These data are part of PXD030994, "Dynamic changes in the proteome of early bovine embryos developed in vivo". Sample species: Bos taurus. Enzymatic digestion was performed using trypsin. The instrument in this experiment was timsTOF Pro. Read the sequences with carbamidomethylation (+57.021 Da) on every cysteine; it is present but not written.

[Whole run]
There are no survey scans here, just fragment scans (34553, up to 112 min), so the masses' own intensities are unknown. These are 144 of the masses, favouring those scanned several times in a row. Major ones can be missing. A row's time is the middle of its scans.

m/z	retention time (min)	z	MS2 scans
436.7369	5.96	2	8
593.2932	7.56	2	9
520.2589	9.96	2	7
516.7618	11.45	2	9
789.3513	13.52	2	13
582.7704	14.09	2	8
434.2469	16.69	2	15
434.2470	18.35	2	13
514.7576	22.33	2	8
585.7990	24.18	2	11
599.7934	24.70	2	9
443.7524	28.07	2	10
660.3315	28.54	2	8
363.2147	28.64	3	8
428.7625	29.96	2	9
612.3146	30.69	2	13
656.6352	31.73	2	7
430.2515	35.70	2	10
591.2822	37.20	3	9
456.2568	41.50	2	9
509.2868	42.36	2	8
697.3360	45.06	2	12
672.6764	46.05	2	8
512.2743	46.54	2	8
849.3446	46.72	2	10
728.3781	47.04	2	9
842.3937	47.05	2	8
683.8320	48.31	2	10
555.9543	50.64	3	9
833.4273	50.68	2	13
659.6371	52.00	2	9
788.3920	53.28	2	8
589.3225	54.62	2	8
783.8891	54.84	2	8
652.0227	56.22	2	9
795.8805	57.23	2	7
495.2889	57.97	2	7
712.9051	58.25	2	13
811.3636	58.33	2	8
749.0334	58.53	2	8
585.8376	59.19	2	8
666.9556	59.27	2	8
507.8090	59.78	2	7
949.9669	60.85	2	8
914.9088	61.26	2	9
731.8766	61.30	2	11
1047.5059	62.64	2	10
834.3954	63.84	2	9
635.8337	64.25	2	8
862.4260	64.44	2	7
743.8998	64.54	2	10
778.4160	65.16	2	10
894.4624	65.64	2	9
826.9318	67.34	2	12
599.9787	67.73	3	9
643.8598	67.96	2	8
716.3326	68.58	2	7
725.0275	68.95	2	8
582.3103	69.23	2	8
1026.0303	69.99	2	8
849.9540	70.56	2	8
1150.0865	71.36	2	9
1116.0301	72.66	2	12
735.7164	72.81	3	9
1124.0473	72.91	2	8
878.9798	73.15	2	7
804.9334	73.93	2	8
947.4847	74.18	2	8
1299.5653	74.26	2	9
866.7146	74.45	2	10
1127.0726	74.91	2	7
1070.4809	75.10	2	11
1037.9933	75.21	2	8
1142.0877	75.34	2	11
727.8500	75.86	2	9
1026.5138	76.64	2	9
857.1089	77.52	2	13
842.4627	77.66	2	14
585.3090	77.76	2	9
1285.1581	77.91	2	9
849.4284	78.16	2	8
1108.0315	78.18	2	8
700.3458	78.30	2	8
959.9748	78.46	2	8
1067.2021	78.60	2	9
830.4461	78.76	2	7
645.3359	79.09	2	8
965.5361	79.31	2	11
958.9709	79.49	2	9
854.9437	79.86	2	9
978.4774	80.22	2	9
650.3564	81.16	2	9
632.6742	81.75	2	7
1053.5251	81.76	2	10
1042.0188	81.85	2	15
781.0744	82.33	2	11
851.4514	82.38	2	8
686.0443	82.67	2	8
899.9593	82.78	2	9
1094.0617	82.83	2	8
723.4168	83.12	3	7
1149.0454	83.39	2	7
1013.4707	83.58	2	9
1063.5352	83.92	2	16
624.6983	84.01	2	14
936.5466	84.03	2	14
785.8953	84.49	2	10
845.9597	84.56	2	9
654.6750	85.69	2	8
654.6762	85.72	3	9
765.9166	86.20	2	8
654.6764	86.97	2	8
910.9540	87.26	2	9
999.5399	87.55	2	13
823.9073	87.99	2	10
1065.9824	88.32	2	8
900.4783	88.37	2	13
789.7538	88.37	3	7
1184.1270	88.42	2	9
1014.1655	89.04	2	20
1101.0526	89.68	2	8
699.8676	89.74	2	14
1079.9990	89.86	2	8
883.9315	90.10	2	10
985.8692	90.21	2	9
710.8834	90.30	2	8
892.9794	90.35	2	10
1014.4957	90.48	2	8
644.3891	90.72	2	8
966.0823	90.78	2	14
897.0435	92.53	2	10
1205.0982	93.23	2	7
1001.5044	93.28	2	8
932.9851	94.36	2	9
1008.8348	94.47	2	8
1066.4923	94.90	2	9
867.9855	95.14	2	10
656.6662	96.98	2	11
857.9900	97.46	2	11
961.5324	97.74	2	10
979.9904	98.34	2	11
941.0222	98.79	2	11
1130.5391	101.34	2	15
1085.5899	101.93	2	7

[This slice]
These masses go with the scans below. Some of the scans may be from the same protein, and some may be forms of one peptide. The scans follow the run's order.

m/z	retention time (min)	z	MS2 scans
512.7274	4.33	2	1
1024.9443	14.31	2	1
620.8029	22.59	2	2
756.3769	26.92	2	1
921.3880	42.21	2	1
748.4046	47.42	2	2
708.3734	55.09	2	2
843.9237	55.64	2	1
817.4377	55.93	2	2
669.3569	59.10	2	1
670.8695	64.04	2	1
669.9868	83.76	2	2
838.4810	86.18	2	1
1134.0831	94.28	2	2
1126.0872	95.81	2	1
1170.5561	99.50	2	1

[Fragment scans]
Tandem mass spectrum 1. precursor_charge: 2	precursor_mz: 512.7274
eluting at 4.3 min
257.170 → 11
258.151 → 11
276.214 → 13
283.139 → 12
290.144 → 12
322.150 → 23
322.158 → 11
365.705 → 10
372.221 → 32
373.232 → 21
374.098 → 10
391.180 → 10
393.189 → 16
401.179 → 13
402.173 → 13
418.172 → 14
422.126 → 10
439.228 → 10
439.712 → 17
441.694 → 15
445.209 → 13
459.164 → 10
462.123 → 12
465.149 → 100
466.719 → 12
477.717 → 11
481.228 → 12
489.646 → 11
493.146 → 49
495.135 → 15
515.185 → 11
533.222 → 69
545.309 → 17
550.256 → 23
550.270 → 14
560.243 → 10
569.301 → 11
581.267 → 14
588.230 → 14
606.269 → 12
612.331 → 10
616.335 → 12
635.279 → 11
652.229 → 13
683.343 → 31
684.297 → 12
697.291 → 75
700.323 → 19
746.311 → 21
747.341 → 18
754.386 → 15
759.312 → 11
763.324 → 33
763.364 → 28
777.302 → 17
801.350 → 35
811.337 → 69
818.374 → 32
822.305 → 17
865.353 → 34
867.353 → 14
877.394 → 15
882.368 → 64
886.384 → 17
Likeliest peptide: AAANM[Oxidation]DLM[Oxidation]R (99%)
Protein: Cytosol aminopeptidase (LAP3, P00727)
Annotated peaks:
mz,ion
322.16,y(2)
441.69,y(7)²⁺
550.27,y(4)
697.29,y(5)
747.34,y(6)-CH4SO
811.34,y(6)
818.37,y(7)-CH4SO
865.35,y(7)-NH3
882.37,y(7)

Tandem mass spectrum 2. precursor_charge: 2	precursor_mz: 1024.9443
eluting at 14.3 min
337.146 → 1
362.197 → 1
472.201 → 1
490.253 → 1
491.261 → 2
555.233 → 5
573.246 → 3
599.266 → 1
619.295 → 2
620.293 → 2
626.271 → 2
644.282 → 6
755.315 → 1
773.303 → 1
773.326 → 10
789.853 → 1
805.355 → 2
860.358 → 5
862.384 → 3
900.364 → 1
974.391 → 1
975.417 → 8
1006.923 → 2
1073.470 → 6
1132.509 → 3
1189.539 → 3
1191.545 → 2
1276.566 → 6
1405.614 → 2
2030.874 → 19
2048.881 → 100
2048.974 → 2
Likeliest peptide: AAEEATAESGGVNGGEEQGTGK (99%)
Protein: Heterogeneous nuclear ribonucleoprotein U-like protein 2 (HNRNPUL2, E1BNQ9)
Annotated peaks:
mz,ion
362.20,y(4)
472.20,b(5)
490.25,y(5)
555.23,b(6)-H2O
573.25,b(6)
619.30,y(6)
626.27,b(7)-H2O
644.28,b(7)
755.32,b(8)-H2O
773.33,b(8)
805.36,y(8)
860.36,b(9)
862.38,y(9)
974.39,b(11)
1073.47,b(12)
1132.51,y(12)
1189.54,y(13)
1276.57,y(14)
1405.61,y(15)
2048.88,precursor

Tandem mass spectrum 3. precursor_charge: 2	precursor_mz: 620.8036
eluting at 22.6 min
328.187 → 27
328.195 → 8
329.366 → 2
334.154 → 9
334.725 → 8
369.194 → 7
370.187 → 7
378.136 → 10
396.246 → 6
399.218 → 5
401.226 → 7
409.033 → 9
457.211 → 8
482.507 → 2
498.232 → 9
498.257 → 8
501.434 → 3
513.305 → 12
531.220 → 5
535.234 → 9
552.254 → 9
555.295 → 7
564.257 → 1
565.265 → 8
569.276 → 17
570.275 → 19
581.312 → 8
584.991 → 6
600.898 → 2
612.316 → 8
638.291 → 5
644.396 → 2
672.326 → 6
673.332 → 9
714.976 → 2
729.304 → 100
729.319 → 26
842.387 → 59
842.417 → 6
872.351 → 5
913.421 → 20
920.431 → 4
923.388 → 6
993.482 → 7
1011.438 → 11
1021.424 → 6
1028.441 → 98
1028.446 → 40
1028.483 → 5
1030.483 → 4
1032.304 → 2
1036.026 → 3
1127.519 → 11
Likeliest peptide: LVDALCAEGHR (99%)
Protein: dTMP kinase (DTYMK, F1MJB1)
Annotated peaks:
mz,ion
328.19,b(3)
369.19,y(3)
399.22,b(4)
457.21,y(8)²⁺
498.23,y(4)
552.25,y(5)-NH3
564.26,y(10)²⁺
569.28,y(5)
672.33,b(6)
729.30,y(6)
842.39,y(7)
913.42,y(8)
1011.44,y(9)-NH3
1028.45,y(9)
1127.52,y(10)

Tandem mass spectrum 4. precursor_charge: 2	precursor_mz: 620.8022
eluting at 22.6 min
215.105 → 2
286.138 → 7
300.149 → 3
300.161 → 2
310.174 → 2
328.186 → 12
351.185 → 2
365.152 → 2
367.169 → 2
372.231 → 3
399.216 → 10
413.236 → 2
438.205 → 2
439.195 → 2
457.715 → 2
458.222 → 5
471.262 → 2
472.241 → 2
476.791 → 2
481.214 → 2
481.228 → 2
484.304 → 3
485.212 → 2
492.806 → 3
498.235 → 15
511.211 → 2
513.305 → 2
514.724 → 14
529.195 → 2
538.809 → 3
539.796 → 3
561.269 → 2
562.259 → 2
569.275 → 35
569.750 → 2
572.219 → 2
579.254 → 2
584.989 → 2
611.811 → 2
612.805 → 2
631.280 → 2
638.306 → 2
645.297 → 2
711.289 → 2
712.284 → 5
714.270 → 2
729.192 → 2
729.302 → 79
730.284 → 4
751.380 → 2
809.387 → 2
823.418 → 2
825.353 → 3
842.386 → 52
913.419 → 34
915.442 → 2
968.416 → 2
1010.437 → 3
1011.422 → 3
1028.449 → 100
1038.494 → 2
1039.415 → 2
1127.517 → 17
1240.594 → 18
The same precursor as scan 3 and at about the same time. The peaks in common include scan 3's b(4), y(4), y(5), y(6), y(7), y(8), y(9) and y(10).
Likeliest peptide: LVDALCAEGHR (99%)
Protein: dTMP kinase (DTYMK, F1MJB1)
Annotated peaks:
mz,ion
286.14,VDA internal
310.17,b(3)-H2O
328.19,b(3)
351.19,y(3)-H2O
365.15,y(6)²⁺
399.22,b(4)
481.21,y(4)-NH3
498.24,y(4)
514.72,y(9)²⁺
569.28,y(5)
711.29,y(6)-H2O
712.28,y(6)-NH3
729.30,y(6)
825.35,y(7)-NH3
842.39,y(7)
913.42,y(8)
1010.44,y(9)-H2O
1011.42,y(9)-NH3
1028.45,y(9)
1127.52,y(10)
1240.59,precursor

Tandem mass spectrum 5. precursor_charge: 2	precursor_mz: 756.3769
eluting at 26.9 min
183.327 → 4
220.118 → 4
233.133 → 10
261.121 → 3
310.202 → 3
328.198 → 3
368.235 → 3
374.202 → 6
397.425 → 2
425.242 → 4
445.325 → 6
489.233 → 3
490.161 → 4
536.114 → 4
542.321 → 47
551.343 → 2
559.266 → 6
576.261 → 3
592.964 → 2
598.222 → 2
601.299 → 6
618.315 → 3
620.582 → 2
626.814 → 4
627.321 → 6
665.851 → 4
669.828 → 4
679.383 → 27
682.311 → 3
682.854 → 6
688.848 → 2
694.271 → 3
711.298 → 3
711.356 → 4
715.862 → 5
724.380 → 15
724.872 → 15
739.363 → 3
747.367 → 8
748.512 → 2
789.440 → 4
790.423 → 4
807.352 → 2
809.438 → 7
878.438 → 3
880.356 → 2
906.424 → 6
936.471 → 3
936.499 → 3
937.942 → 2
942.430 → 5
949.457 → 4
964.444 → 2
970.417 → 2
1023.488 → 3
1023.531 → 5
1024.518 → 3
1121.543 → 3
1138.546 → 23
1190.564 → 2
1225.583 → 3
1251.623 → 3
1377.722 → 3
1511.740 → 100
Likeliest peptide: M[Oxidation]LLDSEQHPGQLK (99%)
Protein: Pyrroline-5-carboxylate reductase 2 (PYCR2, Q17QJ7) (or a close relative)
Annotated peaks:
mz,ion
233.13,a(2)
261.12,b(2)
374.20,b(3)
489.23,b(4)
542.32,y(5)
576.26,b(5)
679.38,y(6)
682.85,y(12)²⁺
747.37,precursor-H2O²⁺
790.42,y(7)-NH3
906.42,b(8)-CH4SO
936.50,y(8)
942.43,a(8)
970.42,b(8)
1023.53,y(9)
1121.54,y(10)-NH3
1138.55,y(10)
1251.62,y(11)
1511.74,precursor

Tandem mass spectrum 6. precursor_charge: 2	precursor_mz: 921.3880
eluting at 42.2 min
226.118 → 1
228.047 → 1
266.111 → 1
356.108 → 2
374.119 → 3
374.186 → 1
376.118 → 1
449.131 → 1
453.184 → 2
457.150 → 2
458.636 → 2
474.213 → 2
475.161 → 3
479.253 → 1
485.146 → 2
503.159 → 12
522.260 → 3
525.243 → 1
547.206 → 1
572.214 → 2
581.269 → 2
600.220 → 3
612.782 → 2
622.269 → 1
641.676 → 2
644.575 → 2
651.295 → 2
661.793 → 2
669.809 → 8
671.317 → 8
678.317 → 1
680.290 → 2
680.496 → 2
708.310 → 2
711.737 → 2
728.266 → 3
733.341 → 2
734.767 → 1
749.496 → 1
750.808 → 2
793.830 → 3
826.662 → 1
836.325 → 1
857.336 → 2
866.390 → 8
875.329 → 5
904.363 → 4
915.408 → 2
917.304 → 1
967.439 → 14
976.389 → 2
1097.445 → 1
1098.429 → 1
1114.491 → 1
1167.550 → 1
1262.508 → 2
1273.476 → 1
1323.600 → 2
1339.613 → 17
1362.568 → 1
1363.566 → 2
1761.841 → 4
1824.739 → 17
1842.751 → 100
Likeliest peptide: EEDEPQFTSAGENFNK (90%)
Protein: Cytosol aminopeptidase (LAP3, P00727)
Annotated peaks:
mz,ion
356.11,b(3)-H2O
374.12,b(3)
475.16,a(4)
485.15,b(4)-H2O
503.16,b(4)
522.26,y(4)
572.21,a(5)
600.22,b(5)
612.78,y(11)-H2O²⁺
651.30,y(5)
661.79,y(12)-NH3²⁺
708.31,y(6)
728.27,b(6)
857.34,b(7)-H2O
866.39,y(8)
875.33,b(7)
967.44,y(9)
976.39,b(8)
1114.49,y(10)
1339.61,y(12)

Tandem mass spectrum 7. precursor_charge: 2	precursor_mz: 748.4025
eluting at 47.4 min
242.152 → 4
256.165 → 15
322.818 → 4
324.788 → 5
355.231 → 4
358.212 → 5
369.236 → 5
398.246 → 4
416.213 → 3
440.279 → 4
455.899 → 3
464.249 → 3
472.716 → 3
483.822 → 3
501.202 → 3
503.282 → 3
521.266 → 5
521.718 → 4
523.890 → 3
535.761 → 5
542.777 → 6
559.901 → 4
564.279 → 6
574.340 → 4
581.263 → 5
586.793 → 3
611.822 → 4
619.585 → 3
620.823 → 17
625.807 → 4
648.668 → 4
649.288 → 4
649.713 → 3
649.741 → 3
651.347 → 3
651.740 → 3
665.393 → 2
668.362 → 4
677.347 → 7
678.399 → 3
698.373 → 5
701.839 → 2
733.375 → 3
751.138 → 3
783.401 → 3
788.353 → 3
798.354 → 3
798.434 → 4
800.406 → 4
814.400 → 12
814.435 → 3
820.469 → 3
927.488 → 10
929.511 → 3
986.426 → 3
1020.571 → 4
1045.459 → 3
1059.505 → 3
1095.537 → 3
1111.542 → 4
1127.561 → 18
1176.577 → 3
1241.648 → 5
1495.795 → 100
Likeliest peptide: AALLAELHSENLSK (90%)
Protein: CDK5 regulatory subunit-associated protein 2 (CDK5RAP2, A0A3Q1MAS5)
Annotated peaks:
mz,ion
256.17,b(3)
440.28,b(5)
464.25,y(8)²⁺
564.28,y(10)²⁺
611.82,y(11)-H2O²⁺
620.82,y(11)²⁺
668.36,y(12)-H2O²⁺
677.35,y(6)
814.40,y(7)
927.49,y(8)
1127.56,y(10)
1495.80,precursor

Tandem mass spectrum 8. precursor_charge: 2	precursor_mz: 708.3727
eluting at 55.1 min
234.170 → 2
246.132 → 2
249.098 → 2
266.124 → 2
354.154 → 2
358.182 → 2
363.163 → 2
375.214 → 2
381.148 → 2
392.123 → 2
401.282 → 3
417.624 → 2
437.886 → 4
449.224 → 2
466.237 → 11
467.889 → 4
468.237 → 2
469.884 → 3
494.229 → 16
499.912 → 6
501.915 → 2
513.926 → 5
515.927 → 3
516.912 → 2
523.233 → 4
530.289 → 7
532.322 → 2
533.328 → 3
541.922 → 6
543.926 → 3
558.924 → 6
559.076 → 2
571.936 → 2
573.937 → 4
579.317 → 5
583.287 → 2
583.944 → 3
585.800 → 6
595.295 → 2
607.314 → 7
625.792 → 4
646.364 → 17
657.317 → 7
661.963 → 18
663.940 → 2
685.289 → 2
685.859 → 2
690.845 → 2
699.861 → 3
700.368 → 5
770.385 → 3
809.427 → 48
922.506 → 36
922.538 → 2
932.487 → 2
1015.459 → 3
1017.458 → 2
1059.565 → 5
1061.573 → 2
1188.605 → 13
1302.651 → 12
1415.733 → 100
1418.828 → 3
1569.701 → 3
Likeliest peptide: LNEHLYNMIIR (99%)
Protein: Calpain small subunit 1 (CAPNS1, P13135)
Annotated peaks:
mz,ion
381.15,NEH internal
401.28,y(3)
466.24,a(4)
494.23,b(4)
530.29,y(8)²⁺
532.32,y(4)
579.32,a(5)
585.80,y(9)-H2O²⁺
607.31,b(5)
646.36,y(5)
699.86,precursor-NH3²⁺
700.37,precursor-NH3²⁺+i
809.43,y(6)
922.51,y(7)
1015.46,b(8)
1059.57,y(8)
1188.61,y(9)
1302.65,y(10)
1415.73,precursor

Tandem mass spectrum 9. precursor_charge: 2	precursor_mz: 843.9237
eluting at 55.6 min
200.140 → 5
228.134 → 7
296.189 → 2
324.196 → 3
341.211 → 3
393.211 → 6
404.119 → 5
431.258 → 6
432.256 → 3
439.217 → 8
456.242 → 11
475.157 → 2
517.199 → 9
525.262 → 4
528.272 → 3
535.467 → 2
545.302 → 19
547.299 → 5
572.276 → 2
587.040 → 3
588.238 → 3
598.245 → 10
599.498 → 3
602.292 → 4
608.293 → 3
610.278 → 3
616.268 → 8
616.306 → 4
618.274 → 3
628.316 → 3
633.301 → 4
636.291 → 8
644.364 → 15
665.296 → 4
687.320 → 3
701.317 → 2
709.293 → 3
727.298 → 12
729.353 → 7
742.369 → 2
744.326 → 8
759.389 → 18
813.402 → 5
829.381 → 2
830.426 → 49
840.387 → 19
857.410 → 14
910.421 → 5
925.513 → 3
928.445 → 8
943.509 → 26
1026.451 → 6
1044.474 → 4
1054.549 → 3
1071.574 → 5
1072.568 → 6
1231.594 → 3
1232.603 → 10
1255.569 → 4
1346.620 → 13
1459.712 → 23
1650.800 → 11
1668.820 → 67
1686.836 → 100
Likeliest peptide: QVIDCQLADVNNIGK (99%)
Protein: Cytosol aminopeptidase (LAP3, P00727)
Annotated peaks:
mz,ion
200.14,a(2)
228.13,b(2)
341.21,b(3)
404.12,DCQ internal
431.26,y(4)
439.22,b(4)-NH3
456.24,b(4)
517.20,IDCQ internal
528.27,y(5)-NH3
545.30,y(5)
616.27,b(5)
616.31,y(11)²⁺
644.36,y(6)
665.30,y(12)-NH3²⁺
727.30,b(6)-NH3
742.37,y(7)-NH3
744.33,b(6)
759.39,y(7)
813.40,y(8)-NH3
830.43,y(8)
840.39,b(7)-NH3
857.41,b(7)
910.42,b(8)-H2O
925.51,y(9)-H2O
928.45,b(8)
943.51,y(9)
1026.45,b(9)-NH3
1054.55,y(10)-NH3
1071.57,y(10)
1072.57,y(10)+i
1231.59,y(11)
1346.62,y(12)
1459.71,y(13)
1686.84,precursor

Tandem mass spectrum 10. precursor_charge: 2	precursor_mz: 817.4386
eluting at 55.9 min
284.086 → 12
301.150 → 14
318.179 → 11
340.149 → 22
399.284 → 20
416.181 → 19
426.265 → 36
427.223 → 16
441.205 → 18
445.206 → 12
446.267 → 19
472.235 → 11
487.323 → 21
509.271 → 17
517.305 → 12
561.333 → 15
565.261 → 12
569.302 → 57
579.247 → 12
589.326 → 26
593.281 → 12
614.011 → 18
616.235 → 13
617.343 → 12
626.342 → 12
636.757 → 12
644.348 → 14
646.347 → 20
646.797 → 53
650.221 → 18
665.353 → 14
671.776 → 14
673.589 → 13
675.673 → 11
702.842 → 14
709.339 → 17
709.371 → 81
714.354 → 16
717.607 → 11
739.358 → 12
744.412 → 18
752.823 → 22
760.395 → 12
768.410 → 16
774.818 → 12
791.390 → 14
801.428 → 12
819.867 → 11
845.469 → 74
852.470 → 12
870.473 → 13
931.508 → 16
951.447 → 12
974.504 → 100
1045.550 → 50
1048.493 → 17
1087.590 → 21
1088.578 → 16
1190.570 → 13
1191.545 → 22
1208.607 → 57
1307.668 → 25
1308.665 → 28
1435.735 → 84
Likeliest peptide: VVQVYAETQEINLK (99%)
Protein: E3 ubiquitin-protein ligase TRIM33 (TRIM33, A0A3Q1LXW0)
Annotated peaks:
mz,ion
426.27,b(4)
472.24,TQEI internal
487.32,y(4)
561.33,a(5)
589.33,b(5)
709.37,y(12)-H2O²⁺
744.41,y(6)
845.47,y(7)
974.50,y(8)
1045.55,y(9)
1190.57,y(10)-H2O
1208.61,y(10)
1307.67,y(11)
1308.67,y(11)+i
1435.74,y(12)

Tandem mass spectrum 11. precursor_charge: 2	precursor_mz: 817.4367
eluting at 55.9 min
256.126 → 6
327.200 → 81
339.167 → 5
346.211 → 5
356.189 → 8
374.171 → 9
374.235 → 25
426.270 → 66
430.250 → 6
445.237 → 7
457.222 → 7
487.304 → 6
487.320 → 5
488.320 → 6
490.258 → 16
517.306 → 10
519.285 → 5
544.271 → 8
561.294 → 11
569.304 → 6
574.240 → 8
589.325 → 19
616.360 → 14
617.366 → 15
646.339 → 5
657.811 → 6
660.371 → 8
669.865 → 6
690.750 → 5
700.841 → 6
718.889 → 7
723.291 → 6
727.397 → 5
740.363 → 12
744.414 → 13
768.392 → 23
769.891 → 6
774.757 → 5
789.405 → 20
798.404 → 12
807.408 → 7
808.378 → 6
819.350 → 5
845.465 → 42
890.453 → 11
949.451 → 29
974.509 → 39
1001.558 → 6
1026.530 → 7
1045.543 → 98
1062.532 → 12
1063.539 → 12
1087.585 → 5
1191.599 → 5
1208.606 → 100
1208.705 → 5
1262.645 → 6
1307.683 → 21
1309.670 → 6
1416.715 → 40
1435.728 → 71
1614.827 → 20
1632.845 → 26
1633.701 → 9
Same precursor as scan 10 and at about the same time. The peaks in common include scan 10's y(4), y(6), y(7), y(8), y(9), y(10), y(11) and y(12).
Likeliest peptide: VVQVYAETQEINLK (99%)
Protein: E3 ubiquitin-protein ligase TRIM33 (TRIM33, A0A3Q1LXW0)
Annotated peaks:
mz,ion
327.20,b(3)
374.24,y(3)
426.27,b(4)
487.32,y(4)
490.26,VQVY internal
589.33,b(5)
616.36,y(5)
660.37,b(6)
727.40,y(6)-NH3
744.41,y(6)
789.41,b(7)
845.47,y(7)
890.45,b(8)
974.51,y(8)
1045.54,y(9)
1208.61,y(10)
1307.68,y(11)
1435.73,y(12)

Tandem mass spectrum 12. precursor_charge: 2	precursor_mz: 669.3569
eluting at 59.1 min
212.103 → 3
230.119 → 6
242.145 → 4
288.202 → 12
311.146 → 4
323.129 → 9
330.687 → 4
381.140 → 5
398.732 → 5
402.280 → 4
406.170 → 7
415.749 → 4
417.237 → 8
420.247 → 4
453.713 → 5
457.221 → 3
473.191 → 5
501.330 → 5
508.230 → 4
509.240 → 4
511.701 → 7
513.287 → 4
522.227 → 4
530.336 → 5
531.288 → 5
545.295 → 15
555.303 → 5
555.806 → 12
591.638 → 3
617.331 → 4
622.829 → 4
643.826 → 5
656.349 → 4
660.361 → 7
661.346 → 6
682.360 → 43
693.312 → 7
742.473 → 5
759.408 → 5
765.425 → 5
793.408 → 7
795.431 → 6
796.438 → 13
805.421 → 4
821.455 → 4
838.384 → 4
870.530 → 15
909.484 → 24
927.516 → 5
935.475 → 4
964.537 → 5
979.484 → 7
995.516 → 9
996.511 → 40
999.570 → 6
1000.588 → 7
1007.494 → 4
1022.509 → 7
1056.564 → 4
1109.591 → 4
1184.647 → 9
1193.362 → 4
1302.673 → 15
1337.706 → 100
Likeliest peptide: DLLSNLHQEIR (99%)
Protein: mRNA export factor GLE1 (GLE1, Q3ZBK7)
Annotated peaks:
mz,ion
288.20,y(2)
417.24,y(3)
545.30,y(4)
555.30,y(9)²⁺
656.35,b(6)
660.36,precursor-H2O²⁺
682.36,y(5)
793.41,b(7)
795.43,y(6)
909.48,y(7)
979.48,y(8)-NH3
996.51,y(8)
1109.59,y(9)
1337.71,precursor

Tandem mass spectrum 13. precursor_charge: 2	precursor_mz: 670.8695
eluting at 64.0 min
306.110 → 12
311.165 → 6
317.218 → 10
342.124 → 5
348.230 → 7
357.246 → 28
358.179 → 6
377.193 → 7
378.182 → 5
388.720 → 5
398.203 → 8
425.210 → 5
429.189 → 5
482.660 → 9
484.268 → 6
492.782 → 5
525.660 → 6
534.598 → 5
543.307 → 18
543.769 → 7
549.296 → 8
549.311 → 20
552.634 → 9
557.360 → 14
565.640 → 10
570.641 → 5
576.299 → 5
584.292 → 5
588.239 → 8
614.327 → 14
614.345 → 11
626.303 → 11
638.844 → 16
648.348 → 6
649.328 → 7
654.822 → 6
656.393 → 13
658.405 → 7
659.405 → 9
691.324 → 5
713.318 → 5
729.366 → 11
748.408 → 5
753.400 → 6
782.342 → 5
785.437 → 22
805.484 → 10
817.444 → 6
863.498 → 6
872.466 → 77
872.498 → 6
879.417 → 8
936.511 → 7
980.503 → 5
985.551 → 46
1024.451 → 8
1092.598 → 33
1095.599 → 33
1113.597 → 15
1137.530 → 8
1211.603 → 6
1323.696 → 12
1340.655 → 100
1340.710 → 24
Likeliest peptide: INQLSELADPLK (99%)
Protein: Structural maintenance of chromosomes 6 (SMC6, A0ABI0P0S7)
Annotated peaks:
mz,ion
357.25,y(3)
484.27,y(9)-H2O²⁺
543.31,y(5)
614.33,y(11)²⁺
656.39,y(6)
785.44,y(7)
872.47,y(8)
985.55,y(9)
1095.60,y(10)-H2O
1113.60,y(10)

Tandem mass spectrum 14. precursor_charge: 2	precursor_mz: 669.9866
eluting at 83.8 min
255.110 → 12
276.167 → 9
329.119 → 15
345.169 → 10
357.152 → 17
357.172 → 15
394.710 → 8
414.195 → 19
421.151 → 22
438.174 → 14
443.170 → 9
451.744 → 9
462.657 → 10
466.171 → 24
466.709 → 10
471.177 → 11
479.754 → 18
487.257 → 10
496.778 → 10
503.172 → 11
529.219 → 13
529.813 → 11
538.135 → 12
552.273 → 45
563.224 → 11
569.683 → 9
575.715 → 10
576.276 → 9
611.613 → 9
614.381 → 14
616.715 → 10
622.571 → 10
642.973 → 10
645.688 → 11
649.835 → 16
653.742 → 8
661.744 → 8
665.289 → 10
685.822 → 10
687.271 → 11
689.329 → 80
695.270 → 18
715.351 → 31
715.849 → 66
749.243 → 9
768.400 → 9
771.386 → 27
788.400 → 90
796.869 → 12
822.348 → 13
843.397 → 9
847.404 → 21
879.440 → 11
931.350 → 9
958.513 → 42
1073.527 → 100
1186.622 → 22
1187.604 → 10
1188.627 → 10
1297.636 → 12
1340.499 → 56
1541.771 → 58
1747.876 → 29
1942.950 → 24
Likeliest peptide: no peptide assigned

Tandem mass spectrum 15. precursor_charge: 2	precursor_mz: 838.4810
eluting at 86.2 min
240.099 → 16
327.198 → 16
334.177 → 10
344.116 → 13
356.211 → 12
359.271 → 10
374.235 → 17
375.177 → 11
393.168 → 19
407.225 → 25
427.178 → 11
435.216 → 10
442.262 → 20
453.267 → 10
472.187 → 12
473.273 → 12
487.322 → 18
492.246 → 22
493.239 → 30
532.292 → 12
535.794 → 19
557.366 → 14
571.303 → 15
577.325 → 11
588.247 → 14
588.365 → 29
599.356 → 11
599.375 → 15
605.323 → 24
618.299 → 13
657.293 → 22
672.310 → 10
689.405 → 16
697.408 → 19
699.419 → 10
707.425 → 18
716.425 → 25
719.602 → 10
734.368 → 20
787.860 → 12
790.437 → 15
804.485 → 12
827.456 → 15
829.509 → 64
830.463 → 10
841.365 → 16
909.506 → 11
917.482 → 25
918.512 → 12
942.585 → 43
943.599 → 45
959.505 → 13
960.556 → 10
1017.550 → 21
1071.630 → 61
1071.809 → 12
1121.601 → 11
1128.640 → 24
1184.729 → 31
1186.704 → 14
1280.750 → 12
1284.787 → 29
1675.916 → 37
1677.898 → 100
Likeliest peptide: YTQVLELLQTQLVK (99%)
Protein: N-sulfoglucosamine sulfohydrolase (SGSH, E1BFX4)
Annotated peaks:
mz,ion
359.27,y(3)
393.17,b(3)
442.26,TQVL internal
487.32,y(4)
492.25,b(4)
588.37,y(5)
605.32,b(5)
697.41,y(12)-H2O²⁺
716.43,y(6)
734.37,b(6)
829.51,y(7)
942.59,y(8)
960.56,b(8)
1071.63,y(9)
1184.73,y(10)

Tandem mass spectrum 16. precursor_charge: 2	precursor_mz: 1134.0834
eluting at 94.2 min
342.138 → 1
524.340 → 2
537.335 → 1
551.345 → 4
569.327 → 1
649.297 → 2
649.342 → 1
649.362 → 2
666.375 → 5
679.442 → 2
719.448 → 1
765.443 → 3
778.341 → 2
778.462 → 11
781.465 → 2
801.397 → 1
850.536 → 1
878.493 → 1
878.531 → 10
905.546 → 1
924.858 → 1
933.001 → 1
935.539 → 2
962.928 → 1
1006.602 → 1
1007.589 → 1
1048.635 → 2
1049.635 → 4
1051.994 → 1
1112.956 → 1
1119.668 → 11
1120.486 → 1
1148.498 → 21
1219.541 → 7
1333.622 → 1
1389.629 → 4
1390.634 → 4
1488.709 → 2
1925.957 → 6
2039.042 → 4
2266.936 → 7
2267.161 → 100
Likeliest peptide: LDLPINIVGLAPLCENM[Oxidation]PSGK (99%)
Protein: Cytosol aminopeptidase (LAP3, P00727)
Annotated peaks:
mz,ion
537.34,PINIV internal
649.30,y(6)
649.36,b(6)-NH3
666.38,b(6)
778.34,y(7)
801.40,y(15)²⁺
850.54,a(8)
878.53,b(8)
935.54,b(9)
1048.64,b(10)
1119.67,b(11)
1148.50,y(10)
1219.54,y(11)
1389.63,y(13)
1390.63,y(13)+i
1488.71,y(14)
1925.96,y(18)
2039.04,y(19)
2267.16,precursor

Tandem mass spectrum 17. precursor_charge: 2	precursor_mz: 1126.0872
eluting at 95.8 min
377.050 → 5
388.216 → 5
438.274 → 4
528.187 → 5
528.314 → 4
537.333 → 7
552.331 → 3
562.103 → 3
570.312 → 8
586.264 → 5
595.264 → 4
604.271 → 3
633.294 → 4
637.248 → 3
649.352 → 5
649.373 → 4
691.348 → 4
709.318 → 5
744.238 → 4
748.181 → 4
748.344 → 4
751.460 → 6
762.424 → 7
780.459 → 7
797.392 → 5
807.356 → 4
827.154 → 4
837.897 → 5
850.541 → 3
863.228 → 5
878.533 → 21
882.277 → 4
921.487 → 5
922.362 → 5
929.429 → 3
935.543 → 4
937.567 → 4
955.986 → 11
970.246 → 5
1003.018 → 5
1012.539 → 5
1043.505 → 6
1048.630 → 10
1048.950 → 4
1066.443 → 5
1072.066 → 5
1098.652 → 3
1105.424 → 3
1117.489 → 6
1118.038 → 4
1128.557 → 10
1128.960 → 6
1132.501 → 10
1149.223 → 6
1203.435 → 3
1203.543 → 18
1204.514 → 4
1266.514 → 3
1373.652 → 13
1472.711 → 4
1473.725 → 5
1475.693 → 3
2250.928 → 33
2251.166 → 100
Relative to scan 16, this peptide measures about 15.99 Da lighter. Shared peaks include scan 16's b(8), b(9) and b(10). Moved by the same mass: that scan's y(6) to 633.29, y(10) to 1132.50, y(11) to 1203.54, y(13) to 1373.65, y(14) to 1472.71.
Likeliest peptide: LDLPINIVGLAPLCENMPSGK (90%)
Protein: Cytosol aminopeptidase (LAP3, P00727)
Annotated peaks:
mz,ion
388.22,y(4)
537.33,PINIV internal
552.33,b(5)
633.29,y(6)
649.35,b(6)-NH3
762.42,b(7)-NH3
878.53,b(8)
922.36,y(8)
935.54,b(9)
1003.02,y(19)-H2O²⁺
1048.63,b(10)
1132.50,y(10)
1203.54,y(11)
1373.65,y(13)
1472.71,y(14)
1473.73,y(14)+i
2251.17,precursor

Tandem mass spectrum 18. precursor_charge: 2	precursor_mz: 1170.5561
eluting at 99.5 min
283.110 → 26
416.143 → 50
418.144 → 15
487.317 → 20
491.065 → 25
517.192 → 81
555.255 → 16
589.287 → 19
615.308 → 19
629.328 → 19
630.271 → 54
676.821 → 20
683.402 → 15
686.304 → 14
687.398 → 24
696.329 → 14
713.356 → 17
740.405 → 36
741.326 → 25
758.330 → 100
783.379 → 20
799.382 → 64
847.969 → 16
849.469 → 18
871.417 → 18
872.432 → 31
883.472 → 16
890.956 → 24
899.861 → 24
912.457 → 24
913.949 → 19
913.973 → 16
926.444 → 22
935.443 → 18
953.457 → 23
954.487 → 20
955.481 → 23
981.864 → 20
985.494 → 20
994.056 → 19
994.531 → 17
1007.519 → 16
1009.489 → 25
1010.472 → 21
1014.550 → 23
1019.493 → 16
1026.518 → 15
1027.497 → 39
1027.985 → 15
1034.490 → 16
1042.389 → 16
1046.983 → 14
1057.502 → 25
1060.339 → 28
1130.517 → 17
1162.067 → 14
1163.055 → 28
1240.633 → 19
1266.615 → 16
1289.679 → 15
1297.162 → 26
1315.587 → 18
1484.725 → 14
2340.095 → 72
Likeliest peptide: DGTGQIQVNIQEWLQLTM[Oxidation]YS (90%)
Protein: Calpain small subunit 1 (CAPNS1, P13135)
Annotated peaks:
mz,ion
416.14,y(3)
517.19,y(4)
630.27,y(5)
758.33,y(6)
799.38,b(8)
871.42,y(7)
1009.49,b(10)-NH3
1026.52,b(10)
1057.50,y(8)
1162.07,precursor-NH3²⁺
1266.62,b(12)-NH3
2340.10,precursor

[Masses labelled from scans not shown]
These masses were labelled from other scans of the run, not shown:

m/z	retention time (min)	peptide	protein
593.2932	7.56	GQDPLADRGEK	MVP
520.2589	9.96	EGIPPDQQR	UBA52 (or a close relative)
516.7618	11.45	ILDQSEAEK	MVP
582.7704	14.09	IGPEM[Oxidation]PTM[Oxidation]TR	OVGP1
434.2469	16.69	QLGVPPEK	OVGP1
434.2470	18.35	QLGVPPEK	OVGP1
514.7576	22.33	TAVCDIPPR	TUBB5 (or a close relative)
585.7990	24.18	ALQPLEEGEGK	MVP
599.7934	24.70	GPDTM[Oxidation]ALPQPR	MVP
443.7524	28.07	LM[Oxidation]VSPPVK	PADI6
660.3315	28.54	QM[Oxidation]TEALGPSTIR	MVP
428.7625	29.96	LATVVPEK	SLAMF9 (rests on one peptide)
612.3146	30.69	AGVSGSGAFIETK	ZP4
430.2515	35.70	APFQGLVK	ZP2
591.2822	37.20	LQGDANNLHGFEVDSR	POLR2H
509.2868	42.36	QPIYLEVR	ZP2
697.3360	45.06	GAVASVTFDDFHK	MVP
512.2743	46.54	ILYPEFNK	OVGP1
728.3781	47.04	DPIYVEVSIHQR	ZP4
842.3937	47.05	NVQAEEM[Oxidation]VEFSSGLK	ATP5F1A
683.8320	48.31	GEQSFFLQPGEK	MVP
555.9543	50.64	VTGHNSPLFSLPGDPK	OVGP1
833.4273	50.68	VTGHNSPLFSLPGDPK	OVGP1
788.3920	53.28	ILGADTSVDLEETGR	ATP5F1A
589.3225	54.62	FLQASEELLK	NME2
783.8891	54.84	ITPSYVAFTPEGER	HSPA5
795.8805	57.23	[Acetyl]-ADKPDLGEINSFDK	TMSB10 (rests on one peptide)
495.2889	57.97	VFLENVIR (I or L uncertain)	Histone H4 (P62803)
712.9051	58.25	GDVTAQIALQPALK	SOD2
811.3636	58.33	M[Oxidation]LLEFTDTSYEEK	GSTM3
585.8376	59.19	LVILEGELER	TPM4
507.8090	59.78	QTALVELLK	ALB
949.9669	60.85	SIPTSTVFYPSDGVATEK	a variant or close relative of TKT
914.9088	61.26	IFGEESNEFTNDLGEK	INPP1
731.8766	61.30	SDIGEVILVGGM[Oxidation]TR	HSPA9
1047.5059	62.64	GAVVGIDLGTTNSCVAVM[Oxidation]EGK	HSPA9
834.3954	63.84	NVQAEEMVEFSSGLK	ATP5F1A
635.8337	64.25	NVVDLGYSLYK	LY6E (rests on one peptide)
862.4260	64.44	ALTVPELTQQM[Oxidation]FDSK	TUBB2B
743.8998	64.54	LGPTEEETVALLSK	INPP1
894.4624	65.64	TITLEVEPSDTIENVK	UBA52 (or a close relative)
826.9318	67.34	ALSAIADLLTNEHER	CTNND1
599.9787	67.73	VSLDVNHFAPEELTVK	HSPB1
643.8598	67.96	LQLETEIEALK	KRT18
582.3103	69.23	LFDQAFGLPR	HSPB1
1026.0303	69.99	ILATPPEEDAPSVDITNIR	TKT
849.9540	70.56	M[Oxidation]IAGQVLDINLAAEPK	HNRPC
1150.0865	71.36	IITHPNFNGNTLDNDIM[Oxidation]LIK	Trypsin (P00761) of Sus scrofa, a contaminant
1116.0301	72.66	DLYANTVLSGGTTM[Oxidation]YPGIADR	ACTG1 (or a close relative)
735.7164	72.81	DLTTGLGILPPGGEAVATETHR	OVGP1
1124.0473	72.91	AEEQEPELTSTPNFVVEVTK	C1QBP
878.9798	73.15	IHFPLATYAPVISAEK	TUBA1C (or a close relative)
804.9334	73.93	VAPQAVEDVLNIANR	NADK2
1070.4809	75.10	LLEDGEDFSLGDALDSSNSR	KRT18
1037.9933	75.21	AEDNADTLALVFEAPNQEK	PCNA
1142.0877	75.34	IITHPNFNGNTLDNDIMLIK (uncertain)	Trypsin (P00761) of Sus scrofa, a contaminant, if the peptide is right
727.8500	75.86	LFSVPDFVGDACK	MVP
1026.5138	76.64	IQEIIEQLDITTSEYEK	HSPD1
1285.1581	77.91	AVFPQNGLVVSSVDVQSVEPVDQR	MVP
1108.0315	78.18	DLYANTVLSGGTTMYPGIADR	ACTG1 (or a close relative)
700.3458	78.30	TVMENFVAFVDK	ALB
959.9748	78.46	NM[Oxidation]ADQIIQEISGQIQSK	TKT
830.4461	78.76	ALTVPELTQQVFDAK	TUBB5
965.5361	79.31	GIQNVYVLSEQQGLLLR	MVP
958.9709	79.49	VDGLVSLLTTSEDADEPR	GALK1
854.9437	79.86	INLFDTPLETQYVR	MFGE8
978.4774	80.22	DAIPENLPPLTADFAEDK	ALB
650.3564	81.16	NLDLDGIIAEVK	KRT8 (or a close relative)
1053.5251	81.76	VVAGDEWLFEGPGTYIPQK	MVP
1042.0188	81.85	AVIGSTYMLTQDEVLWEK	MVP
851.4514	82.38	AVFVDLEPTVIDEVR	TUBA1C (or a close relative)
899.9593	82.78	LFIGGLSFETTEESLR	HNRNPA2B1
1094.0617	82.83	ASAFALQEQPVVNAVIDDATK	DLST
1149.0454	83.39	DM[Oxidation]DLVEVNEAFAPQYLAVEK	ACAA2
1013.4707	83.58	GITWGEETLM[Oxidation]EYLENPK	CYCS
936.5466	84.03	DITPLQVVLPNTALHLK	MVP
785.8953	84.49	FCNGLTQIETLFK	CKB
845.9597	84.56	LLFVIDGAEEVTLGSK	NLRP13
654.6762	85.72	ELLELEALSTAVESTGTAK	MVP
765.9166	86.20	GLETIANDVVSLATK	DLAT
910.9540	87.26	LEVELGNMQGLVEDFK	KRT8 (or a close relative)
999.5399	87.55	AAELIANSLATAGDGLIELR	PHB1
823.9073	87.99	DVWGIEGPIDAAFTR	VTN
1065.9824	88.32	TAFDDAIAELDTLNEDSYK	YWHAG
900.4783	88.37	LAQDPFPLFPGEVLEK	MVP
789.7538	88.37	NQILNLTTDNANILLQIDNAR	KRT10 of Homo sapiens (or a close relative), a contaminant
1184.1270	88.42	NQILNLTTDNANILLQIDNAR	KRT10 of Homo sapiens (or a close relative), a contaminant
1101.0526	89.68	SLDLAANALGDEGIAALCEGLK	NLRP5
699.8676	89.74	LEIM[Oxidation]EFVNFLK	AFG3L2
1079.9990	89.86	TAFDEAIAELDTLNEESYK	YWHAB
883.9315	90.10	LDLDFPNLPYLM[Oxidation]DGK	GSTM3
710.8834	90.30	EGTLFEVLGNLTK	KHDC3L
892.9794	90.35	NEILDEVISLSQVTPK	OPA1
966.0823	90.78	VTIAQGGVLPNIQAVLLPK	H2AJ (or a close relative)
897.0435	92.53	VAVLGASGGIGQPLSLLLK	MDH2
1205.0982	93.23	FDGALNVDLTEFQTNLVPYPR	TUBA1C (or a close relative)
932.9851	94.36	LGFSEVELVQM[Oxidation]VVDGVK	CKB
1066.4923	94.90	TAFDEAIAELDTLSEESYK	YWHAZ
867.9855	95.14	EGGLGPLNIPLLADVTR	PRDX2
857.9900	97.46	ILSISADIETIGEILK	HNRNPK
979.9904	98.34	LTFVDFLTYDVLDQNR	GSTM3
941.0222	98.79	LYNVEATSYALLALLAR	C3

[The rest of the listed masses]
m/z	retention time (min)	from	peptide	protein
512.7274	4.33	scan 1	AAANM[Oxidation]DLM[Oxidation]R	LAP3
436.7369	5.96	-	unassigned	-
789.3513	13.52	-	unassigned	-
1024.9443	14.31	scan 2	AAEEATAESGGVNGGEEQGTGK	HNRNPUL2
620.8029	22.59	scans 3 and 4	LVDALCAEGHR	DTYMK
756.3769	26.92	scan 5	M[Oxidation]LLDSEQHPGQLK	PYCR2 (or a close relative)
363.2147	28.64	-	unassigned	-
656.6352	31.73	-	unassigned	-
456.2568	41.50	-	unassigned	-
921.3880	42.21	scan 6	EEDEPQFTSAGENFNK	LAP3
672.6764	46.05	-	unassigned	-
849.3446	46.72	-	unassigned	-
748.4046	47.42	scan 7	AALLAELHSENLSK	CDK5RAP2
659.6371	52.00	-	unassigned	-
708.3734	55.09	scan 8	LNEHLYNMIIR	CAPNS1
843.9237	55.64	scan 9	QVIDCQLADVNNIGK	LAP3
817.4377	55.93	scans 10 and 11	VVQVYAETQEINLK	TRIM33
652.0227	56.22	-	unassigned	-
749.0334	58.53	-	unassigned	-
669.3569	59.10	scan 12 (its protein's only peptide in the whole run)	DLLSNLHQEIR	GLE1 (rests on one peptide)
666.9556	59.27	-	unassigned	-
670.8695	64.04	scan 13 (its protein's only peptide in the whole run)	INQLSELADPLK	SMC6 (rests on one peptide)
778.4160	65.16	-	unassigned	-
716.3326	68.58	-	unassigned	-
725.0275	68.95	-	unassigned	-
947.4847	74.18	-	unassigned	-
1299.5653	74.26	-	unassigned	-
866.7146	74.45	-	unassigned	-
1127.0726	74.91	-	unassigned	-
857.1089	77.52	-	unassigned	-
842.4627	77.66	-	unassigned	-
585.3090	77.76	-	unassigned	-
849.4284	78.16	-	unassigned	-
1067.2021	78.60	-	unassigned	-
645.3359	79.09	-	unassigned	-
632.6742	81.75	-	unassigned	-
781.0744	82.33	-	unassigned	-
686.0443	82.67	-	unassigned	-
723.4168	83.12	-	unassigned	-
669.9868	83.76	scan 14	unassigned	-
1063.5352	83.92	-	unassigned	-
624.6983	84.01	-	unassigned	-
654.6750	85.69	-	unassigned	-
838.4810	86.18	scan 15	YTQVLELLQTQLVK	SGSH
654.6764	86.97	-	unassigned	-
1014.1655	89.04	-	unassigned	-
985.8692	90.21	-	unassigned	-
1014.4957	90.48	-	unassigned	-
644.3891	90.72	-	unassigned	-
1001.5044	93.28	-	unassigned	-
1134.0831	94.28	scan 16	LDLPINIVGLAPLCENM[Oxidation]PSGK	LAP3
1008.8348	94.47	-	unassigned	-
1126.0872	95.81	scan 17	LDLPINIVGLAPLCENMPSGK	LAP3
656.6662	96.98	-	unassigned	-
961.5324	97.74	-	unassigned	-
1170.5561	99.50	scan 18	DGTGQIQVNIQEWLQLTM[Oxidation]YS	CAPNS1
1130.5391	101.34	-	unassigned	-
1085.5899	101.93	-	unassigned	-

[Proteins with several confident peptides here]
- Scans 1, 6, 9, 16 and 17: 4 peptides of Cytosol aminopeptidase (LAP3, P00727). These scans cover residues 46-61, 295-303, 322-342 and 441-455 of its 519 residues.
- Scans 8 and 18: 2 peptides of Calpain small subunit 1 (CAPNS1, P13135). These scans cover residues 200-210 and 244-263 of its 263 residues.